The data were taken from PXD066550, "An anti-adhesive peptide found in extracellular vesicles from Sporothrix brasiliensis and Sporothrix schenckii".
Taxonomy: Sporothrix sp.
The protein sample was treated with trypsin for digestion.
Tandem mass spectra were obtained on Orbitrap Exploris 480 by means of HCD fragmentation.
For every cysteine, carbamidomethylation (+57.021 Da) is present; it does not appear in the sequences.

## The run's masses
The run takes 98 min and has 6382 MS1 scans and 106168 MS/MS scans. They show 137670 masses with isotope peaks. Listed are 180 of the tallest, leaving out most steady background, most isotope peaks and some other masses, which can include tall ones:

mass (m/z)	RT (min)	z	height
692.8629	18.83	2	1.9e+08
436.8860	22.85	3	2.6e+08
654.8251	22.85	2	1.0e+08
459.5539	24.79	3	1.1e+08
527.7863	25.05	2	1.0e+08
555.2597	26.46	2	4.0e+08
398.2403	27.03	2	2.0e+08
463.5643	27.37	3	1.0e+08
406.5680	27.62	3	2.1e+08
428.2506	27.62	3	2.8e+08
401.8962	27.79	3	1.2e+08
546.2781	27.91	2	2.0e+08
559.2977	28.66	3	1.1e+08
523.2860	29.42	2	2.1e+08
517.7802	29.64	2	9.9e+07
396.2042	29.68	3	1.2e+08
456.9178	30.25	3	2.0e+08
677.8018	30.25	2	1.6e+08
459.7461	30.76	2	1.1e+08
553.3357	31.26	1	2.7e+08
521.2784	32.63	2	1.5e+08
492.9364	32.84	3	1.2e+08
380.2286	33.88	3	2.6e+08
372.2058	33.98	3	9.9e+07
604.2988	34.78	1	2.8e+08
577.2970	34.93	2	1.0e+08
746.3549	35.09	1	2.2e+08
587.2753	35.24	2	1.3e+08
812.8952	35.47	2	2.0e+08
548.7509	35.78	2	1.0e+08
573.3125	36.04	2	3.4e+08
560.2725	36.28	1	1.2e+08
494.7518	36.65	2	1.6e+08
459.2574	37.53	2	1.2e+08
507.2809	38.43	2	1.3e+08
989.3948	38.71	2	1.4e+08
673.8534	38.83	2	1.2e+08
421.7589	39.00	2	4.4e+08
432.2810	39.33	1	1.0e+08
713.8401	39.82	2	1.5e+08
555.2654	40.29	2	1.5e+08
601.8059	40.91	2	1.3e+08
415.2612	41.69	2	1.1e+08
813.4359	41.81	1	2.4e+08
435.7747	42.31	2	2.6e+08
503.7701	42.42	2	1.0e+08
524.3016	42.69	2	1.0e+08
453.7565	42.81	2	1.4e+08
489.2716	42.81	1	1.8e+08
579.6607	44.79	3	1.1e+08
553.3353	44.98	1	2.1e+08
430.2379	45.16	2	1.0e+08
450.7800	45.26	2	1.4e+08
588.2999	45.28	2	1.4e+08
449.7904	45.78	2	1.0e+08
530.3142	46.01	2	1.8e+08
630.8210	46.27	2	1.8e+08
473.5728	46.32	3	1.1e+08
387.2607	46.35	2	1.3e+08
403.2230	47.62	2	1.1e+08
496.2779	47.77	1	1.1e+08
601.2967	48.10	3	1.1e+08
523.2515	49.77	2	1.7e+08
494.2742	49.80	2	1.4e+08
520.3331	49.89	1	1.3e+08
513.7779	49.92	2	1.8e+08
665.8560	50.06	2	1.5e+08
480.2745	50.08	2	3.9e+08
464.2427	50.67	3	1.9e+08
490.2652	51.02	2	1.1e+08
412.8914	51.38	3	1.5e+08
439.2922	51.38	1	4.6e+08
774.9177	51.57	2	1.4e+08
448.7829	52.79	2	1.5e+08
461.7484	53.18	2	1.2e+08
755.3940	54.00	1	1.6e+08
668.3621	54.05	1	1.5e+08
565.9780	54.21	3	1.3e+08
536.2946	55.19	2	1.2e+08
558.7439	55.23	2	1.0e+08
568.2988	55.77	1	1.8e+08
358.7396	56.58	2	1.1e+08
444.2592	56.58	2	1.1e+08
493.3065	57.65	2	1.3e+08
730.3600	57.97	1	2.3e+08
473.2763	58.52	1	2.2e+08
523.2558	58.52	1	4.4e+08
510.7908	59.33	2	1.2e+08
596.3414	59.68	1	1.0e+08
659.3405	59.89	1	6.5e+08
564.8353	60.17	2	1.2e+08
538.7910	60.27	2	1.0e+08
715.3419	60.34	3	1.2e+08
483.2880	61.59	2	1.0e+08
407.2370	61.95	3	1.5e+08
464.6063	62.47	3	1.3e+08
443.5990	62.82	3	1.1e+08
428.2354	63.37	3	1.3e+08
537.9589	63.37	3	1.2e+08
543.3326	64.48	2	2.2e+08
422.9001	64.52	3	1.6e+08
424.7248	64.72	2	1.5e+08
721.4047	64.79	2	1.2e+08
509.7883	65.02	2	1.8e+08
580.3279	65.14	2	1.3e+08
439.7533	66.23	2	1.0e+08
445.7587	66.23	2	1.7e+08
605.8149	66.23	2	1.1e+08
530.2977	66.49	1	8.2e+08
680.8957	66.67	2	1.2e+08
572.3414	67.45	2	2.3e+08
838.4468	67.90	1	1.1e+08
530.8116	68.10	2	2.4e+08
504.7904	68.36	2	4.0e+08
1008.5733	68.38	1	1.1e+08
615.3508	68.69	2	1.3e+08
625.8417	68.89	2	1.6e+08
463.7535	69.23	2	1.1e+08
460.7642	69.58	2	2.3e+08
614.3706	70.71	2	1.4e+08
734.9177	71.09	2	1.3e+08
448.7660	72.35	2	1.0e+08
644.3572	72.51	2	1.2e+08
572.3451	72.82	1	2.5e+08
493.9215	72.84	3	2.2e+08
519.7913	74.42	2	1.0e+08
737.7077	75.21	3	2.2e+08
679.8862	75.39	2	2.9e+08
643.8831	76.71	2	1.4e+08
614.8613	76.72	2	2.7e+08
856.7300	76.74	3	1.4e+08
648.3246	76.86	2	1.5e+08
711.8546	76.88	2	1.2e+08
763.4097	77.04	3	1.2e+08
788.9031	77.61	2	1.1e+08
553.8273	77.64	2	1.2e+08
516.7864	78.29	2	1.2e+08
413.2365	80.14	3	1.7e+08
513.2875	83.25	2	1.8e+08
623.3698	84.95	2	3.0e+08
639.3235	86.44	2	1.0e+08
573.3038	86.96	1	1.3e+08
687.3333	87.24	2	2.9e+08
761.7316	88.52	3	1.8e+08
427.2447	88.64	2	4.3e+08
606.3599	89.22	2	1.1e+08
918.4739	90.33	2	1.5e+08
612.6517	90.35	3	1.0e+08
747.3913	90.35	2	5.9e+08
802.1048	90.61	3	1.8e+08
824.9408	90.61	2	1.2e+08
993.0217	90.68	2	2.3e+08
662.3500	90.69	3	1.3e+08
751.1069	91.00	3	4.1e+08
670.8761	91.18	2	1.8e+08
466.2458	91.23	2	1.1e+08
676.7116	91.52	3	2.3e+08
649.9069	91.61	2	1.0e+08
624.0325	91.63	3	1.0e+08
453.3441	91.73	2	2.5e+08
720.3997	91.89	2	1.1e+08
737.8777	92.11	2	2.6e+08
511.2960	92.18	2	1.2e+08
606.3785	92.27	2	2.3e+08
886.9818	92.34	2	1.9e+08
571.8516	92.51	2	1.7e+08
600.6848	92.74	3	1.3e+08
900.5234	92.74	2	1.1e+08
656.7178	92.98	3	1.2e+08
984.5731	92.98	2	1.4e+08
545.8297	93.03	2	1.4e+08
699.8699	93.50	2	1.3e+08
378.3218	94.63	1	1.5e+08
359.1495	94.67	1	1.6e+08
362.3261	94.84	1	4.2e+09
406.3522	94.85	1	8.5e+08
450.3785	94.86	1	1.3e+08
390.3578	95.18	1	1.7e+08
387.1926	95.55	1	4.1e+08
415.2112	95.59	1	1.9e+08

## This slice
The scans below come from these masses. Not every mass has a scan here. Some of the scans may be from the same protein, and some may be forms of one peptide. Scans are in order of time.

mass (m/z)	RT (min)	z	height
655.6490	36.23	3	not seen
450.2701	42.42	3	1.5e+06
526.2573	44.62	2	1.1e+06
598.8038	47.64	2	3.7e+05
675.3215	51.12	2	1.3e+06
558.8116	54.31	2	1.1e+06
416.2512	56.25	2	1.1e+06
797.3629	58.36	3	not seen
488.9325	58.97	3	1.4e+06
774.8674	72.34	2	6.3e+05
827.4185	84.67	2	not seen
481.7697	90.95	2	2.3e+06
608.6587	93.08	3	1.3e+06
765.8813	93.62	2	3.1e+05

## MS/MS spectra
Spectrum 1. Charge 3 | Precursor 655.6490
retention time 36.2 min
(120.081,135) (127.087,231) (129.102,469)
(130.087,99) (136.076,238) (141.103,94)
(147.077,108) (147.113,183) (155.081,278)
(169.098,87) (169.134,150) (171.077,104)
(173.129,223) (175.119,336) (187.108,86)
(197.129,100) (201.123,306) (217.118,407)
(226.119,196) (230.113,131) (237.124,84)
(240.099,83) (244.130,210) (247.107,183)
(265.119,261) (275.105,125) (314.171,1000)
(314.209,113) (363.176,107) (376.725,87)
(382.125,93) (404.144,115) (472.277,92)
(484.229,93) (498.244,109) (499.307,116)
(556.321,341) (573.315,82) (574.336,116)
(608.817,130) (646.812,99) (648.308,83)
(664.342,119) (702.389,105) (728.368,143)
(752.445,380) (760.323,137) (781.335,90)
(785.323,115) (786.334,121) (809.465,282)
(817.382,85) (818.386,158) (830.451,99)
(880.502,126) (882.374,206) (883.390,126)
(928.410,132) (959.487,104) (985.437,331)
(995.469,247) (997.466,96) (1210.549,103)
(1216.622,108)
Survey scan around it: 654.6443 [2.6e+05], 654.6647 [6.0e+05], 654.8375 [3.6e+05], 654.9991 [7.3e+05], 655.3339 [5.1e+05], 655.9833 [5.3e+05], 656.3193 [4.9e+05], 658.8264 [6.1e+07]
Putative peptide: EYEAQQGSLEQQAAEKR
Chance of being right: 0.90
Alternatives: none close
Fragment matches: 175.119: y1 +R, 574.336: y5, 702.389: y6 +Q, 830.451: y7 +Q, 959.487: y8 +E, 1216.622: y11 +GSL, 608.817: y11^2+, 556.321: y5-18, 664.342: y12-17^2+, 728.368: y13-17^2+, 275.105: b2-18, 404.144: b3-18, 265.119: a2, 136.076: immonium Y

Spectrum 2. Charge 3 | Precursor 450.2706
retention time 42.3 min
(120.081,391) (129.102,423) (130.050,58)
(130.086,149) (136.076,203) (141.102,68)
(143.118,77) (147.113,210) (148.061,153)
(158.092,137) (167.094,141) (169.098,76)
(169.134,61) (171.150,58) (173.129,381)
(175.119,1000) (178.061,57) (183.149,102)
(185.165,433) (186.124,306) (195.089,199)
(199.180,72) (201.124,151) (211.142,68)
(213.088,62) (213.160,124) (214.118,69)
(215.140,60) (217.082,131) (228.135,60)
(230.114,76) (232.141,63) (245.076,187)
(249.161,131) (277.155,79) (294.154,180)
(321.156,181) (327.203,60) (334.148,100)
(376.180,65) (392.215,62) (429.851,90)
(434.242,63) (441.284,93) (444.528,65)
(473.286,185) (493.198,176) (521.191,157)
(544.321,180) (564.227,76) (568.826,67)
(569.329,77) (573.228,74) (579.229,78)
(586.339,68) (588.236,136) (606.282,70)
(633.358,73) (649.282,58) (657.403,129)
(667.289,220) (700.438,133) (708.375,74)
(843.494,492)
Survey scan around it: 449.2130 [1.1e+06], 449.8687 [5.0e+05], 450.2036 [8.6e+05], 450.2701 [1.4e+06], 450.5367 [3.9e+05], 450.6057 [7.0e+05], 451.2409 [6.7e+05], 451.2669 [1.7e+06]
Putative peptide: IVVGHPLLQTGSK
Chance of being right: 0.90
Alternatives: none close
Fragment matches: 147.113: y1 +K, 392.215: y4 +TGS, 633.358: y6 +LQ, 843.494: y8 +PL, 568.826: y11^2+ +VGH, 213.160: b2 +IV, 129.102: y1-18, 130.086: y1-17, 185.165: a2, 569.329: y11^2+ M+1

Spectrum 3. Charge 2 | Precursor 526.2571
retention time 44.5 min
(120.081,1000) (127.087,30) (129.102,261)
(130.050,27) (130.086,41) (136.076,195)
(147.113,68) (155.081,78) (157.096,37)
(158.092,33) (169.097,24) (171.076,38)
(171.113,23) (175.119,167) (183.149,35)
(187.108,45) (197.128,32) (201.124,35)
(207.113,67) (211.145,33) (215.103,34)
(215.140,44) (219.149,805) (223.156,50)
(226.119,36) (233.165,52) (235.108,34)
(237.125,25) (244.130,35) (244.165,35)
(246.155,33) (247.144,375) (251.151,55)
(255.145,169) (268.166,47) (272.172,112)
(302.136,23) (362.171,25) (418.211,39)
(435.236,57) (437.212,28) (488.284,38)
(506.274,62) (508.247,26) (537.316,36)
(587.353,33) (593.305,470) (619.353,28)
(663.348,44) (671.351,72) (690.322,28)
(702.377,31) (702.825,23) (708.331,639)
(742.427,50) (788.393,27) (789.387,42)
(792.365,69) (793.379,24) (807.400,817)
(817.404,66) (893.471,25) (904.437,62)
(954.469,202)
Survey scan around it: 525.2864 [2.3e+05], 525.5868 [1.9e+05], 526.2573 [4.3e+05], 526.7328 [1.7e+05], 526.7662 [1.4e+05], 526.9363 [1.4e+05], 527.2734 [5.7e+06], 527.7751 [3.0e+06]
Putative peptide: FSDDVIEAR
Chance of being right: 0.99
Alternatives: none close
Fragment matches: 175.119: y1 +R, 246.155: y2 +A, 488.284: y4 +IE, 587.353: y5 +V, 702.377: y6 +D, 817.404: y7 +D, 904.437: y8 +S, 235.108: b2 +FS, 158.092: y1-17, 207.113: a2, 120.081: immonium F

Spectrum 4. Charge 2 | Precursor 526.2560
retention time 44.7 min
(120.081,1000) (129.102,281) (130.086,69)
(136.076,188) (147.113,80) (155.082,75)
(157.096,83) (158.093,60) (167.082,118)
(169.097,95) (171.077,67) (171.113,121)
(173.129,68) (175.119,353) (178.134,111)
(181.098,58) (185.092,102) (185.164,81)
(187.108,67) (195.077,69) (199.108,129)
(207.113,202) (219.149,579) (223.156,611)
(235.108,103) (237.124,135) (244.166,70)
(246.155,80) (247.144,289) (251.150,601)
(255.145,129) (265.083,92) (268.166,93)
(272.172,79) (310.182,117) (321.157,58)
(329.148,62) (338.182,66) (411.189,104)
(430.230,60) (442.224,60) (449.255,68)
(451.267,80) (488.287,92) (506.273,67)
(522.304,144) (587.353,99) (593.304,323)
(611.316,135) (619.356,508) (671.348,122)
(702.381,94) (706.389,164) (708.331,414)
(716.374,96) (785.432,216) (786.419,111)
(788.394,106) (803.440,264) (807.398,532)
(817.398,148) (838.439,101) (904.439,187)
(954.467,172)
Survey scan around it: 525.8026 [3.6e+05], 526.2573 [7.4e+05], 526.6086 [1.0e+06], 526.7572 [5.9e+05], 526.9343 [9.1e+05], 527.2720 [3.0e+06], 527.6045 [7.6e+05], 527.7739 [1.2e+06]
The same precursor as scan 3 and at about the same time. Shared peaks include scan 3's b2, y1, y2, y4, y5, y6, y7 and y8.
Putative peptide: FSDDVIEAR
Chance of being right: 0.99
Alternatives: none close
Fragment matches: 175.119: y1 +R, 246.155: y2 +A, 488.287: y4 +IE, 587.353: y5 +V, 702.381: y6 +D, 817.398: y7 +D, 904.439: y8 +S, 235.108: b2 +FS, 158.093: y1-17, 207.113: a2, 120.081: immonium F

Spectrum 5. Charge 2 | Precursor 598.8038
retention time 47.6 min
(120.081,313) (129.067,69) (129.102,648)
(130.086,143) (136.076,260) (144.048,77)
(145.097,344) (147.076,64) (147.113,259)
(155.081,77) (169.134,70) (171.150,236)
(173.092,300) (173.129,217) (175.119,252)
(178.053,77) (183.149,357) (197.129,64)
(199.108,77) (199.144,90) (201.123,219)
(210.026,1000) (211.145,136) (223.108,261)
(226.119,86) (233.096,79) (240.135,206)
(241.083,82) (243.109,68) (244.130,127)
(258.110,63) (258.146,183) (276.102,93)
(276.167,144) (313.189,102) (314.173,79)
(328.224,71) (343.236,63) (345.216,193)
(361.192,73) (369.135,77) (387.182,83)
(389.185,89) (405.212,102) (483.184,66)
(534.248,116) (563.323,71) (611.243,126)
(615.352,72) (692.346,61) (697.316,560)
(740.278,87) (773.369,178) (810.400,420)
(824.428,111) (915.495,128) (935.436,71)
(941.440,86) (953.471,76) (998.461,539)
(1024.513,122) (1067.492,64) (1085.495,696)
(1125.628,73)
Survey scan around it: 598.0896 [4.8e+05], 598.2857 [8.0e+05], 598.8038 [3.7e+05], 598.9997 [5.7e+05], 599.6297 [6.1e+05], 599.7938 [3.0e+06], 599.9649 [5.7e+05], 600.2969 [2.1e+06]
Putative peptide: TAAECIQYLK
Chance of being right: 0.90
Alternatives: none close
Fragment matches: 147.113: y1 +K, 824.428: y6, 953.471: y7 +E, 1024.513: y8 +A, 173.092: b2 +TA, 244.130: b3 +A, 129.102: y1-18, 130.086: y1-17, 155.081: b2-18, 226.119: b3-18, 145.097: a2, 136.076: immonium Y

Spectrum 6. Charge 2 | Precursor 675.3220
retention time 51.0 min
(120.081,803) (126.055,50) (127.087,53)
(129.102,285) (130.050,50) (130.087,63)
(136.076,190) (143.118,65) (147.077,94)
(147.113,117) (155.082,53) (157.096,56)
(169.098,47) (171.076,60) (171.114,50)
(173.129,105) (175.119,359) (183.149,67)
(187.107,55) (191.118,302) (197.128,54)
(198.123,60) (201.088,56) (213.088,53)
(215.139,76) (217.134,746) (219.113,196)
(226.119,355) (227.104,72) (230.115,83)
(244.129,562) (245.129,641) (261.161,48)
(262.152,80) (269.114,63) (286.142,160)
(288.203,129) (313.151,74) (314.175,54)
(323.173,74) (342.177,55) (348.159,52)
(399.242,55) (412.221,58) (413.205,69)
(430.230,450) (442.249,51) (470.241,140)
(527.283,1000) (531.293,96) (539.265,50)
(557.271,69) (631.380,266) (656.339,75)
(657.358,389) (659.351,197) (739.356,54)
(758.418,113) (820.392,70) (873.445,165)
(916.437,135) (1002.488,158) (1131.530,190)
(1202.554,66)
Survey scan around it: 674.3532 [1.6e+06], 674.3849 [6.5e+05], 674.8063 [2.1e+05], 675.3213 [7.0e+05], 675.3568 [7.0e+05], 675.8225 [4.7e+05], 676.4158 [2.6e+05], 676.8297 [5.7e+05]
Putative peptide: FAEEDVQNLER
Chance of being right: 0.98
Alternatives: none close
Fragment matches: 175.119: y1 +R, 531.293: y4 +NLE, 659.351: y5 +Q, 758.418: y6 +V, 873.445: y7 +D, 1002.488: y8 +E, 1131.530: y9 +E, 1202.554: y10 +A, 219.113: b2 +FA, 348.159: b3 +E, 399.242: y3-18, 557.271: y9-18^2+, 191.118: a2, 342.177: int. VQN, 120.081: immonium F

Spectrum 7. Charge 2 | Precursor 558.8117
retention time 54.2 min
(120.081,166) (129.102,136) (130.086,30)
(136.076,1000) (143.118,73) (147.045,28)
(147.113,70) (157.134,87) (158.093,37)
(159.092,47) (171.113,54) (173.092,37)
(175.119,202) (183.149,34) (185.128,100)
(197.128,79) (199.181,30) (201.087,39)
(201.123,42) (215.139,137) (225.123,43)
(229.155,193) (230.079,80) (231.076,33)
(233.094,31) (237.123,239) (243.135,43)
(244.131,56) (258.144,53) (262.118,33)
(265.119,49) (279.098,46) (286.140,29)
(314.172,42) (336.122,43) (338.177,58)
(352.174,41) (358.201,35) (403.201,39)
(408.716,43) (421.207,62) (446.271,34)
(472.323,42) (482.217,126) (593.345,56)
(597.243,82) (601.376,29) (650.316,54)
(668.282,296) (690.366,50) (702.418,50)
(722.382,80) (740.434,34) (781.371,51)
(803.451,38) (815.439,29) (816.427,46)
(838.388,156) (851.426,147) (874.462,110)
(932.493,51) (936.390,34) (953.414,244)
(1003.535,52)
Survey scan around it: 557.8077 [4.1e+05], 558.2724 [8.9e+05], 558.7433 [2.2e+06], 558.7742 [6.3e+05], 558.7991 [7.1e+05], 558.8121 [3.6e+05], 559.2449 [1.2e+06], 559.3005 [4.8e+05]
Putative peptide: IAELTAELEK
Chance of being right: 0.90
Alternatives: none close
Fragment matches: 147.113: y1 +K, 690.366: y6, 803.451: y7 +L, 932.493: y8 +E, 1003.535: y9 +A, 185.128: b2 +IA, 314.172: b3 +E, 129.102: y1-18, 130.086: y1-17, 258.144: y2-18, 157.134: a2
Another precursor seems to contribute: YDGIADCFR (2+), giving 175.119: y1, 279.098: b2, 482.217: y3, 597.243: y4, 668.282: y5, 781.371: y6, 838.388: y7, 953.414: y8

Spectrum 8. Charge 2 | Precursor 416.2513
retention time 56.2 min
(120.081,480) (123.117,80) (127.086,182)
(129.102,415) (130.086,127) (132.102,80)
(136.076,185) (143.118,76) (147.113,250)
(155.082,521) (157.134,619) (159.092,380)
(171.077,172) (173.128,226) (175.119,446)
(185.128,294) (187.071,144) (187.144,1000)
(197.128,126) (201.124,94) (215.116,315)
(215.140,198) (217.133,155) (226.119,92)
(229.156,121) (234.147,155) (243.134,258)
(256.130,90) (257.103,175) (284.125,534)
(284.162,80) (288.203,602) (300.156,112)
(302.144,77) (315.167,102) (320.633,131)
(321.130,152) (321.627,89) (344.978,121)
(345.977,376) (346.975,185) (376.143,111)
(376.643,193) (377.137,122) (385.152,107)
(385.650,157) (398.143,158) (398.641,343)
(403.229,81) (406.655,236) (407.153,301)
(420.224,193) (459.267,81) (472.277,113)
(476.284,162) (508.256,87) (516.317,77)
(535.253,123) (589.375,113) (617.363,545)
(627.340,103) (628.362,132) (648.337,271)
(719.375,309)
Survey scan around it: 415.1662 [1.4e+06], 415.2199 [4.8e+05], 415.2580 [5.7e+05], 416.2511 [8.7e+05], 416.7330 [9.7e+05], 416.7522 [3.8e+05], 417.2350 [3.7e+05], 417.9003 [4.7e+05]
Putative peptide: TLTLDLR
Chance of being right: 0.95
Alternatives: none close
Fragment matches: 175.119: y1 +R, 288.203: y2 +L, 403.229: y3 +D, 516.317: y4 +L, 617.363: y5 +T, 215.140: b2 +TL, 197.128: b2-18, 187.144: a2

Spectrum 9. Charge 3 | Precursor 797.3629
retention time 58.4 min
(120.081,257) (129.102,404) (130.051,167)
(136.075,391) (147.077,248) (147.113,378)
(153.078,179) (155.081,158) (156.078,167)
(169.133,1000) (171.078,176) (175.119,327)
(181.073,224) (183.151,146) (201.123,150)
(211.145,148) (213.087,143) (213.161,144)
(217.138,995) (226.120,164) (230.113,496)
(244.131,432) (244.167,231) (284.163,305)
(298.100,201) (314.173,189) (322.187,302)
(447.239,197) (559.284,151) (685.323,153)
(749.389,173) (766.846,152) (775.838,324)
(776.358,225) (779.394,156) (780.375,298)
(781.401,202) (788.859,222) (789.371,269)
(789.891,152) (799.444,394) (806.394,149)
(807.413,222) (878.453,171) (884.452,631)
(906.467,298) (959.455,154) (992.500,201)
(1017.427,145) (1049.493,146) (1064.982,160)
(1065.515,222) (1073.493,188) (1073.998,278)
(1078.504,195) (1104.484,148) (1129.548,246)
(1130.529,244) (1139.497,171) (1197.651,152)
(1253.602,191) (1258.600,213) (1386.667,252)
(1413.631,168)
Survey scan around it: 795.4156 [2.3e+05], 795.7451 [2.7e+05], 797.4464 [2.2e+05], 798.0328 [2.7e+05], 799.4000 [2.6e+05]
Putative peptide: IMDDSSNQIQEHNENLAEFR
Chance of being right: 0.90
Alternatives: none close
Fragment matches: 175.119: y1 +R, 322.187: y2 +F, 226.120: y3^2+ +E, 749.389: y6 +NLA, 878.453: y7 +E, 992.500: y8 +N, 1129.548: y9 +H, 1258.600: y10 +E, 1386.667: y11 +Q, 1073.493: y18^2+, 685.323: y11-17^2+, 1064.982: y18-17^2+, 217.138: a2, 314.173: int. LAE, 120.081: immonium F, 1073.998: y18^2+ M+1

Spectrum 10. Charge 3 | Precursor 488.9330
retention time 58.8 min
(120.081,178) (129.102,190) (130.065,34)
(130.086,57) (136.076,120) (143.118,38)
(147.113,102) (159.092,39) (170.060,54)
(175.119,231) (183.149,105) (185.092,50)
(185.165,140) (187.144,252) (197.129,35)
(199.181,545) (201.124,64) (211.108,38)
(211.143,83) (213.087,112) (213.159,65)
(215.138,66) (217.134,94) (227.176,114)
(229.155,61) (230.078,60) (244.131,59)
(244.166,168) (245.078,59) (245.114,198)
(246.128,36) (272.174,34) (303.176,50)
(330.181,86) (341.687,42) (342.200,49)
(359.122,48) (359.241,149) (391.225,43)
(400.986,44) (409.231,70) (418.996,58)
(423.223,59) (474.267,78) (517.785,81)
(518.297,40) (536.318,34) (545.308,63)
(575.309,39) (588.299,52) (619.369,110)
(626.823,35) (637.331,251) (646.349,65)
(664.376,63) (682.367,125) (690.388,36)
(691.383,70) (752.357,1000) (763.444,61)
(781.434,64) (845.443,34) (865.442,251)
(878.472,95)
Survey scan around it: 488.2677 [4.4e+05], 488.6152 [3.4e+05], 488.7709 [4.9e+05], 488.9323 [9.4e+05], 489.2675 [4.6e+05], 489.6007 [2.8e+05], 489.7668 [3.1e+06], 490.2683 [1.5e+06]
Putative peptide: VLNDELVHLEQR
Chance of being right: 0.99
Alternatives: none close
Fragment matches: 175.119: y1 +R, 303.176: y2 +Q, 545.308: y4 +LE, 682.367: y5 +H, 341.687: y5^2+, 781.434: y6 +V, 391.225: y6^2+, 626.823: y10^2+, 213.159: b2 +VL, 637.331: b11-17^2+, 185.165: a2

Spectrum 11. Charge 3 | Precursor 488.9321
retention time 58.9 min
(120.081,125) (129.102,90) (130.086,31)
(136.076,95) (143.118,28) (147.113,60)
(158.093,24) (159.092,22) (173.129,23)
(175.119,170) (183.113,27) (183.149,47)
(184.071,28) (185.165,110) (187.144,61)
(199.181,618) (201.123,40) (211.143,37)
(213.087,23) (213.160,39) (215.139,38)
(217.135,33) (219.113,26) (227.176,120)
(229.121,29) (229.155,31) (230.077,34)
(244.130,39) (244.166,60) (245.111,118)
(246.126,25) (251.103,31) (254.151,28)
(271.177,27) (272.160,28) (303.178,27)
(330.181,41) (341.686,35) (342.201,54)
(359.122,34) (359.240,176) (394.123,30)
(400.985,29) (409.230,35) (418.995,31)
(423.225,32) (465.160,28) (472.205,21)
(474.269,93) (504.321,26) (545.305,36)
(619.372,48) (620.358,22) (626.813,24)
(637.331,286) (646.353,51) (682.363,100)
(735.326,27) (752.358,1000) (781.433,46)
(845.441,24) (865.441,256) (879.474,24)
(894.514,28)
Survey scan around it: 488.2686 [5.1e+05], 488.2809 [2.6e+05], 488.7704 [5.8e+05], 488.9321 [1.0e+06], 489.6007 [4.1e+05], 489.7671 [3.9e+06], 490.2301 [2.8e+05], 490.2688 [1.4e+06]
The same precursor as scan 10 and at about the same time. The peaks in common include scan 10's b2, y1, y2, y4, y5, y5^2+, y6 and y10^2+.
Putative peptide: VLNDELVHLEQR
Chance of being right: 0.99
Alternatives: none close
Fragment matches: 175.119: y1 +R, 303.178: y2 +Q, 545.305: y4 +LE, 682.363: y5 +H, 341.686: y5^2+, 781.433: y6 +V, 894.514: y7 +L, 626.813: y10^2+ +NDE, 213.160: b2 +VL, 158.093: y1-17, 637.331: b11-17^2+, 185.165: a2

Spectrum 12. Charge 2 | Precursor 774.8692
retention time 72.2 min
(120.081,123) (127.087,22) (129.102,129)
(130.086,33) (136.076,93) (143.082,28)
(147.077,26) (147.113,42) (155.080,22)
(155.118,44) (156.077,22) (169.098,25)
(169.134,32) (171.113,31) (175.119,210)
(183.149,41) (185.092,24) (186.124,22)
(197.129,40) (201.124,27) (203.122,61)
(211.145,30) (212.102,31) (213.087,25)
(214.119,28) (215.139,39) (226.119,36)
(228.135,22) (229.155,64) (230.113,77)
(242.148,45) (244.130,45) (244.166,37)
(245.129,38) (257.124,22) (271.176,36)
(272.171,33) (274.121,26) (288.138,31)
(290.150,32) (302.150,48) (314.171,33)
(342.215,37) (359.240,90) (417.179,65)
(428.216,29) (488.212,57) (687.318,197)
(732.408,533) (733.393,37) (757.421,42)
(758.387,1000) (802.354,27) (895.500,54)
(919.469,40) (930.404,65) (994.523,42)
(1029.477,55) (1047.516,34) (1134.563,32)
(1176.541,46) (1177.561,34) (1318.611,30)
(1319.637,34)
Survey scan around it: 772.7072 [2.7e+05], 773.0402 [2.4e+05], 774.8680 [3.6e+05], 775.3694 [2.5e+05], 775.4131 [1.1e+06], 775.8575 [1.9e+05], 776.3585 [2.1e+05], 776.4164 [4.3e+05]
Putative peptide: VMAAFVQDPNWDR
Chance of being right: 0.99
Alternatives: none close
Fragment matches: 175.119: y1 +R, 290.150: y2 +D, 687.318: y5 +PNW, 802.354: y6 +D, 930.404: y7 +Q, 1029.477: y8 +V, 1176.541: y9 +F, 1318.611: y11 +AA, 302.150: b3 +VMA, 203.122: a2, 274.121: int. MAA, 120.081: immonium F

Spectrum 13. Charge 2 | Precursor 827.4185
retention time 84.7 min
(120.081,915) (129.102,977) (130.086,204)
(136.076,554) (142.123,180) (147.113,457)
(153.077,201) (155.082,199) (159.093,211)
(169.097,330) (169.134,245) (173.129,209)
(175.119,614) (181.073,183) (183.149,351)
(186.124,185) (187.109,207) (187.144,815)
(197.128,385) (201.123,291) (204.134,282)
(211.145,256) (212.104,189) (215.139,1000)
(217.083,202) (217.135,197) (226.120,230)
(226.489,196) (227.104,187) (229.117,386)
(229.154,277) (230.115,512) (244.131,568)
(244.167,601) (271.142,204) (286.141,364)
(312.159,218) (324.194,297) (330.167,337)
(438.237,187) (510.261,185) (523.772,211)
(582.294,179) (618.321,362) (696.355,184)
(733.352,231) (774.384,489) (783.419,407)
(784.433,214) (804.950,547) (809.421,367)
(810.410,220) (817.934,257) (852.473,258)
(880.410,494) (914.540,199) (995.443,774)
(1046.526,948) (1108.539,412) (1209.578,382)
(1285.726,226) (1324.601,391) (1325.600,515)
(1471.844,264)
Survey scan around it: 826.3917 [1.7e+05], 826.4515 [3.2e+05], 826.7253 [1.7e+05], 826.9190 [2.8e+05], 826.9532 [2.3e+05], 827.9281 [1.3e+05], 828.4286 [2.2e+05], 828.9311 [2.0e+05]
Putative peptide: LTIDTIDFDSNLER as its M+2 isotope
Chance of being right: 0.99
Alternatives: none close
Fragment matches: 175.119: y1 +R, 618.321: y5, 733.352: y6 +D, 880.410: y7 +F, 995.443: y8 +D, 1108.539: y9 +I, 1209.578: y10 +T, 1324.601: y11 +D, 215.139: b2 +LT, 197.128: b2-18, 187.144: a2, 330.167: int. TID, 120.081: immonium F, 1325.600: y11 M+1

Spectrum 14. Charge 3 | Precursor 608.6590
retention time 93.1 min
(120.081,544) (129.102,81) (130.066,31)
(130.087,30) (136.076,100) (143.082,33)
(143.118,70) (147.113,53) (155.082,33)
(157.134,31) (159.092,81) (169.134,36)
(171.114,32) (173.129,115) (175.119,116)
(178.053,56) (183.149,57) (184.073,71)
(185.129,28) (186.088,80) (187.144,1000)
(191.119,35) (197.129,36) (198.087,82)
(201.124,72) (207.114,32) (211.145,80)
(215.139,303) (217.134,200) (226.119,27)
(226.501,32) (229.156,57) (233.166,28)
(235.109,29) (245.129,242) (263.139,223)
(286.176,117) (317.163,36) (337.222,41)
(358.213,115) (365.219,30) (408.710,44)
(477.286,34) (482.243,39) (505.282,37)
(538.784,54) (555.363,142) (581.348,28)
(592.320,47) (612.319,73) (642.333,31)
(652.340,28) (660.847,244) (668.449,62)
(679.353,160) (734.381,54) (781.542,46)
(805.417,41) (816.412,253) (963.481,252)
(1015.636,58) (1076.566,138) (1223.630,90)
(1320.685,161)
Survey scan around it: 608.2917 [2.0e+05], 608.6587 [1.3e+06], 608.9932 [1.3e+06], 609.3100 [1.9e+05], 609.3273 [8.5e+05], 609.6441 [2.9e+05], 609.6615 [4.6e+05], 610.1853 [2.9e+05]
Putative peptide: TLAAFPFLFHSFNGVR
Chance of being right: 0.99
Alternatives: none close
Fragment matches: 175.119: y1 +R, 592.320: y5, 679.353: y6 +S, 816.412: y7 +H, 408.710: y7^2+, 963.481: y8 +F, 482.243: y8^2+, 1076.566: y9 +L, 538.784: y9^2+, 1223.630: y10 +F, 612.319: y10^2+, 1320.685: y11 +P, 660.847: y11^2+, 734.381: y12^2+ +F, 805.417: y14^2+ +AA, 215.139: b2 +TL, 286.176: b3 +A, 197.129: b2-18, 187.144: a2, 143.082: int. AA, 157.134: int. LA-28, 185.129: int. LA, 207.114: int. SF-28, 217.134: int. FP-28, 235.109: int. SF, 245.129: int. FP, 358.213: int. PFL, 505.282: int. FPFL, 120.081: immonium F

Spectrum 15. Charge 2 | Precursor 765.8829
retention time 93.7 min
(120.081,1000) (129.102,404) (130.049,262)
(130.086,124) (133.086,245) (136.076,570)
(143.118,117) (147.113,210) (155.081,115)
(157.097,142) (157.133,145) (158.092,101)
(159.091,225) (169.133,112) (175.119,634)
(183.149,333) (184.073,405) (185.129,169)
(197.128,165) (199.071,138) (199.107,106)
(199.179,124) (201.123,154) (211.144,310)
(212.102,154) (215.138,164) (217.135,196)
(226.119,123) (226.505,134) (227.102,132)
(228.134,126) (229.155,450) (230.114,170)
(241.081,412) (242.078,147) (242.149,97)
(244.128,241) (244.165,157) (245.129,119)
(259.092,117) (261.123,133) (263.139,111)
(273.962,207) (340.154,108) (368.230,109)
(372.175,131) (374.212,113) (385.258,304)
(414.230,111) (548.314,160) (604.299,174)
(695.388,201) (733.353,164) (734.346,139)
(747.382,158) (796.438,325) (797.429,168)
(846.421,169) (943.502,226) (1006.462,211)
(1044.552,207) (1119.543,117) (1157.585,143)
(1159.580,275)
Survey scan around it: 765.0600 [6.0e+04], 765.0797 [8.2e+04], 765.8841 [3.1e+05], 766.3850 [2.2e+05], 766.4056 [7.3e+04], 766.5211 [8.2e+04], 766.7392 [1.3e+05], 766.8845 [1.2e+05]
Putative peptide: [Acetyl]-SELDTFTFYPLR
Chance of being right: 0.90
Alternatives: none close
Fragment matches: 175.119: y1 +R, 385.258: y3 +PL, 548.314: y4 +Y, 695.388: y5 +F, 796.438: y6 +T, 943.502: y7 +F, 1044.552: y8 +T, 1159.580: y9 +D, 130.049: b1 +[Acetyl]-S, 259.092: b2 +E, 372.175: b3 +L, 158.092: y1-17, 368.230: y3-17, 241.081: b2-18, 120.081: immonium F, 136.076: immonium Y

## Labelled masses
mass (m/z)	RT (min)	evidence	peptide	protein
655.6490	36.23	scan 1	EYEAQQGSLEQQAAEKR	SMC1
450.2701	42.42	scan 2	IVVGHPLLQTGSK	SNX3
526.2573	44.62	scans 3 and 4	FSDDVIEAR	SNX3
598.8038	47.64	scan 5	TAAECIQYLK	SMC1
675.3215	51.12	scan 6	FAEEDVQNLER	SMC1
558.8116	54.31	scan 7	IAELTAELEK	a variant or close relative of SMC1
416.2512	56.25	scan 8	TLTLDLR	SMC1
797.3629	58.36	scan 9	IMDDSSNQIQEHNENLAEFR	SMC1
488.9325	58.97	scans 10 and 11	VLNDELVHLEQR	SMC1
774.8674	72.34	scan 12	VMAAFVQDPNWDR	SNX3
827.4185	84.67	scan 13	LTIDTIDFDSNLER as its M+2 isotope	SMC1
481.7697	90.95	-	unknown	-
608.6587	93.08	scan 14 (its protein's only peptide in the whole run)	TLAAFPFLFHSFNGVR	SDH3 (rests on one peptide)
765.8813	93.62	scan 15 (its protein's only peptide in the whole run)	[Acetyl]-SELDTFTFYPLR	Translocation protein sec72 (A0ABP0CKB1) (rests on one peptide)

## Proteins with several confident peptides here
- Scans 1, 5, 6, 7, 8, 9, 10, 11 and 13: 8 peptides of Structural maintenance of chromosomes protein (SMC1, A0ABP0AYS4, Sporothrix eucalyptigena) or of its close relatives.
- Scans 2, 3, 4 and 12: 3 peptides of Sorting nexin-3 (SNX3, A0ABP0B7V0, Sporothrix eucalyptigena). These scans cover residues 96-104 and 114-139 of its 142 residues.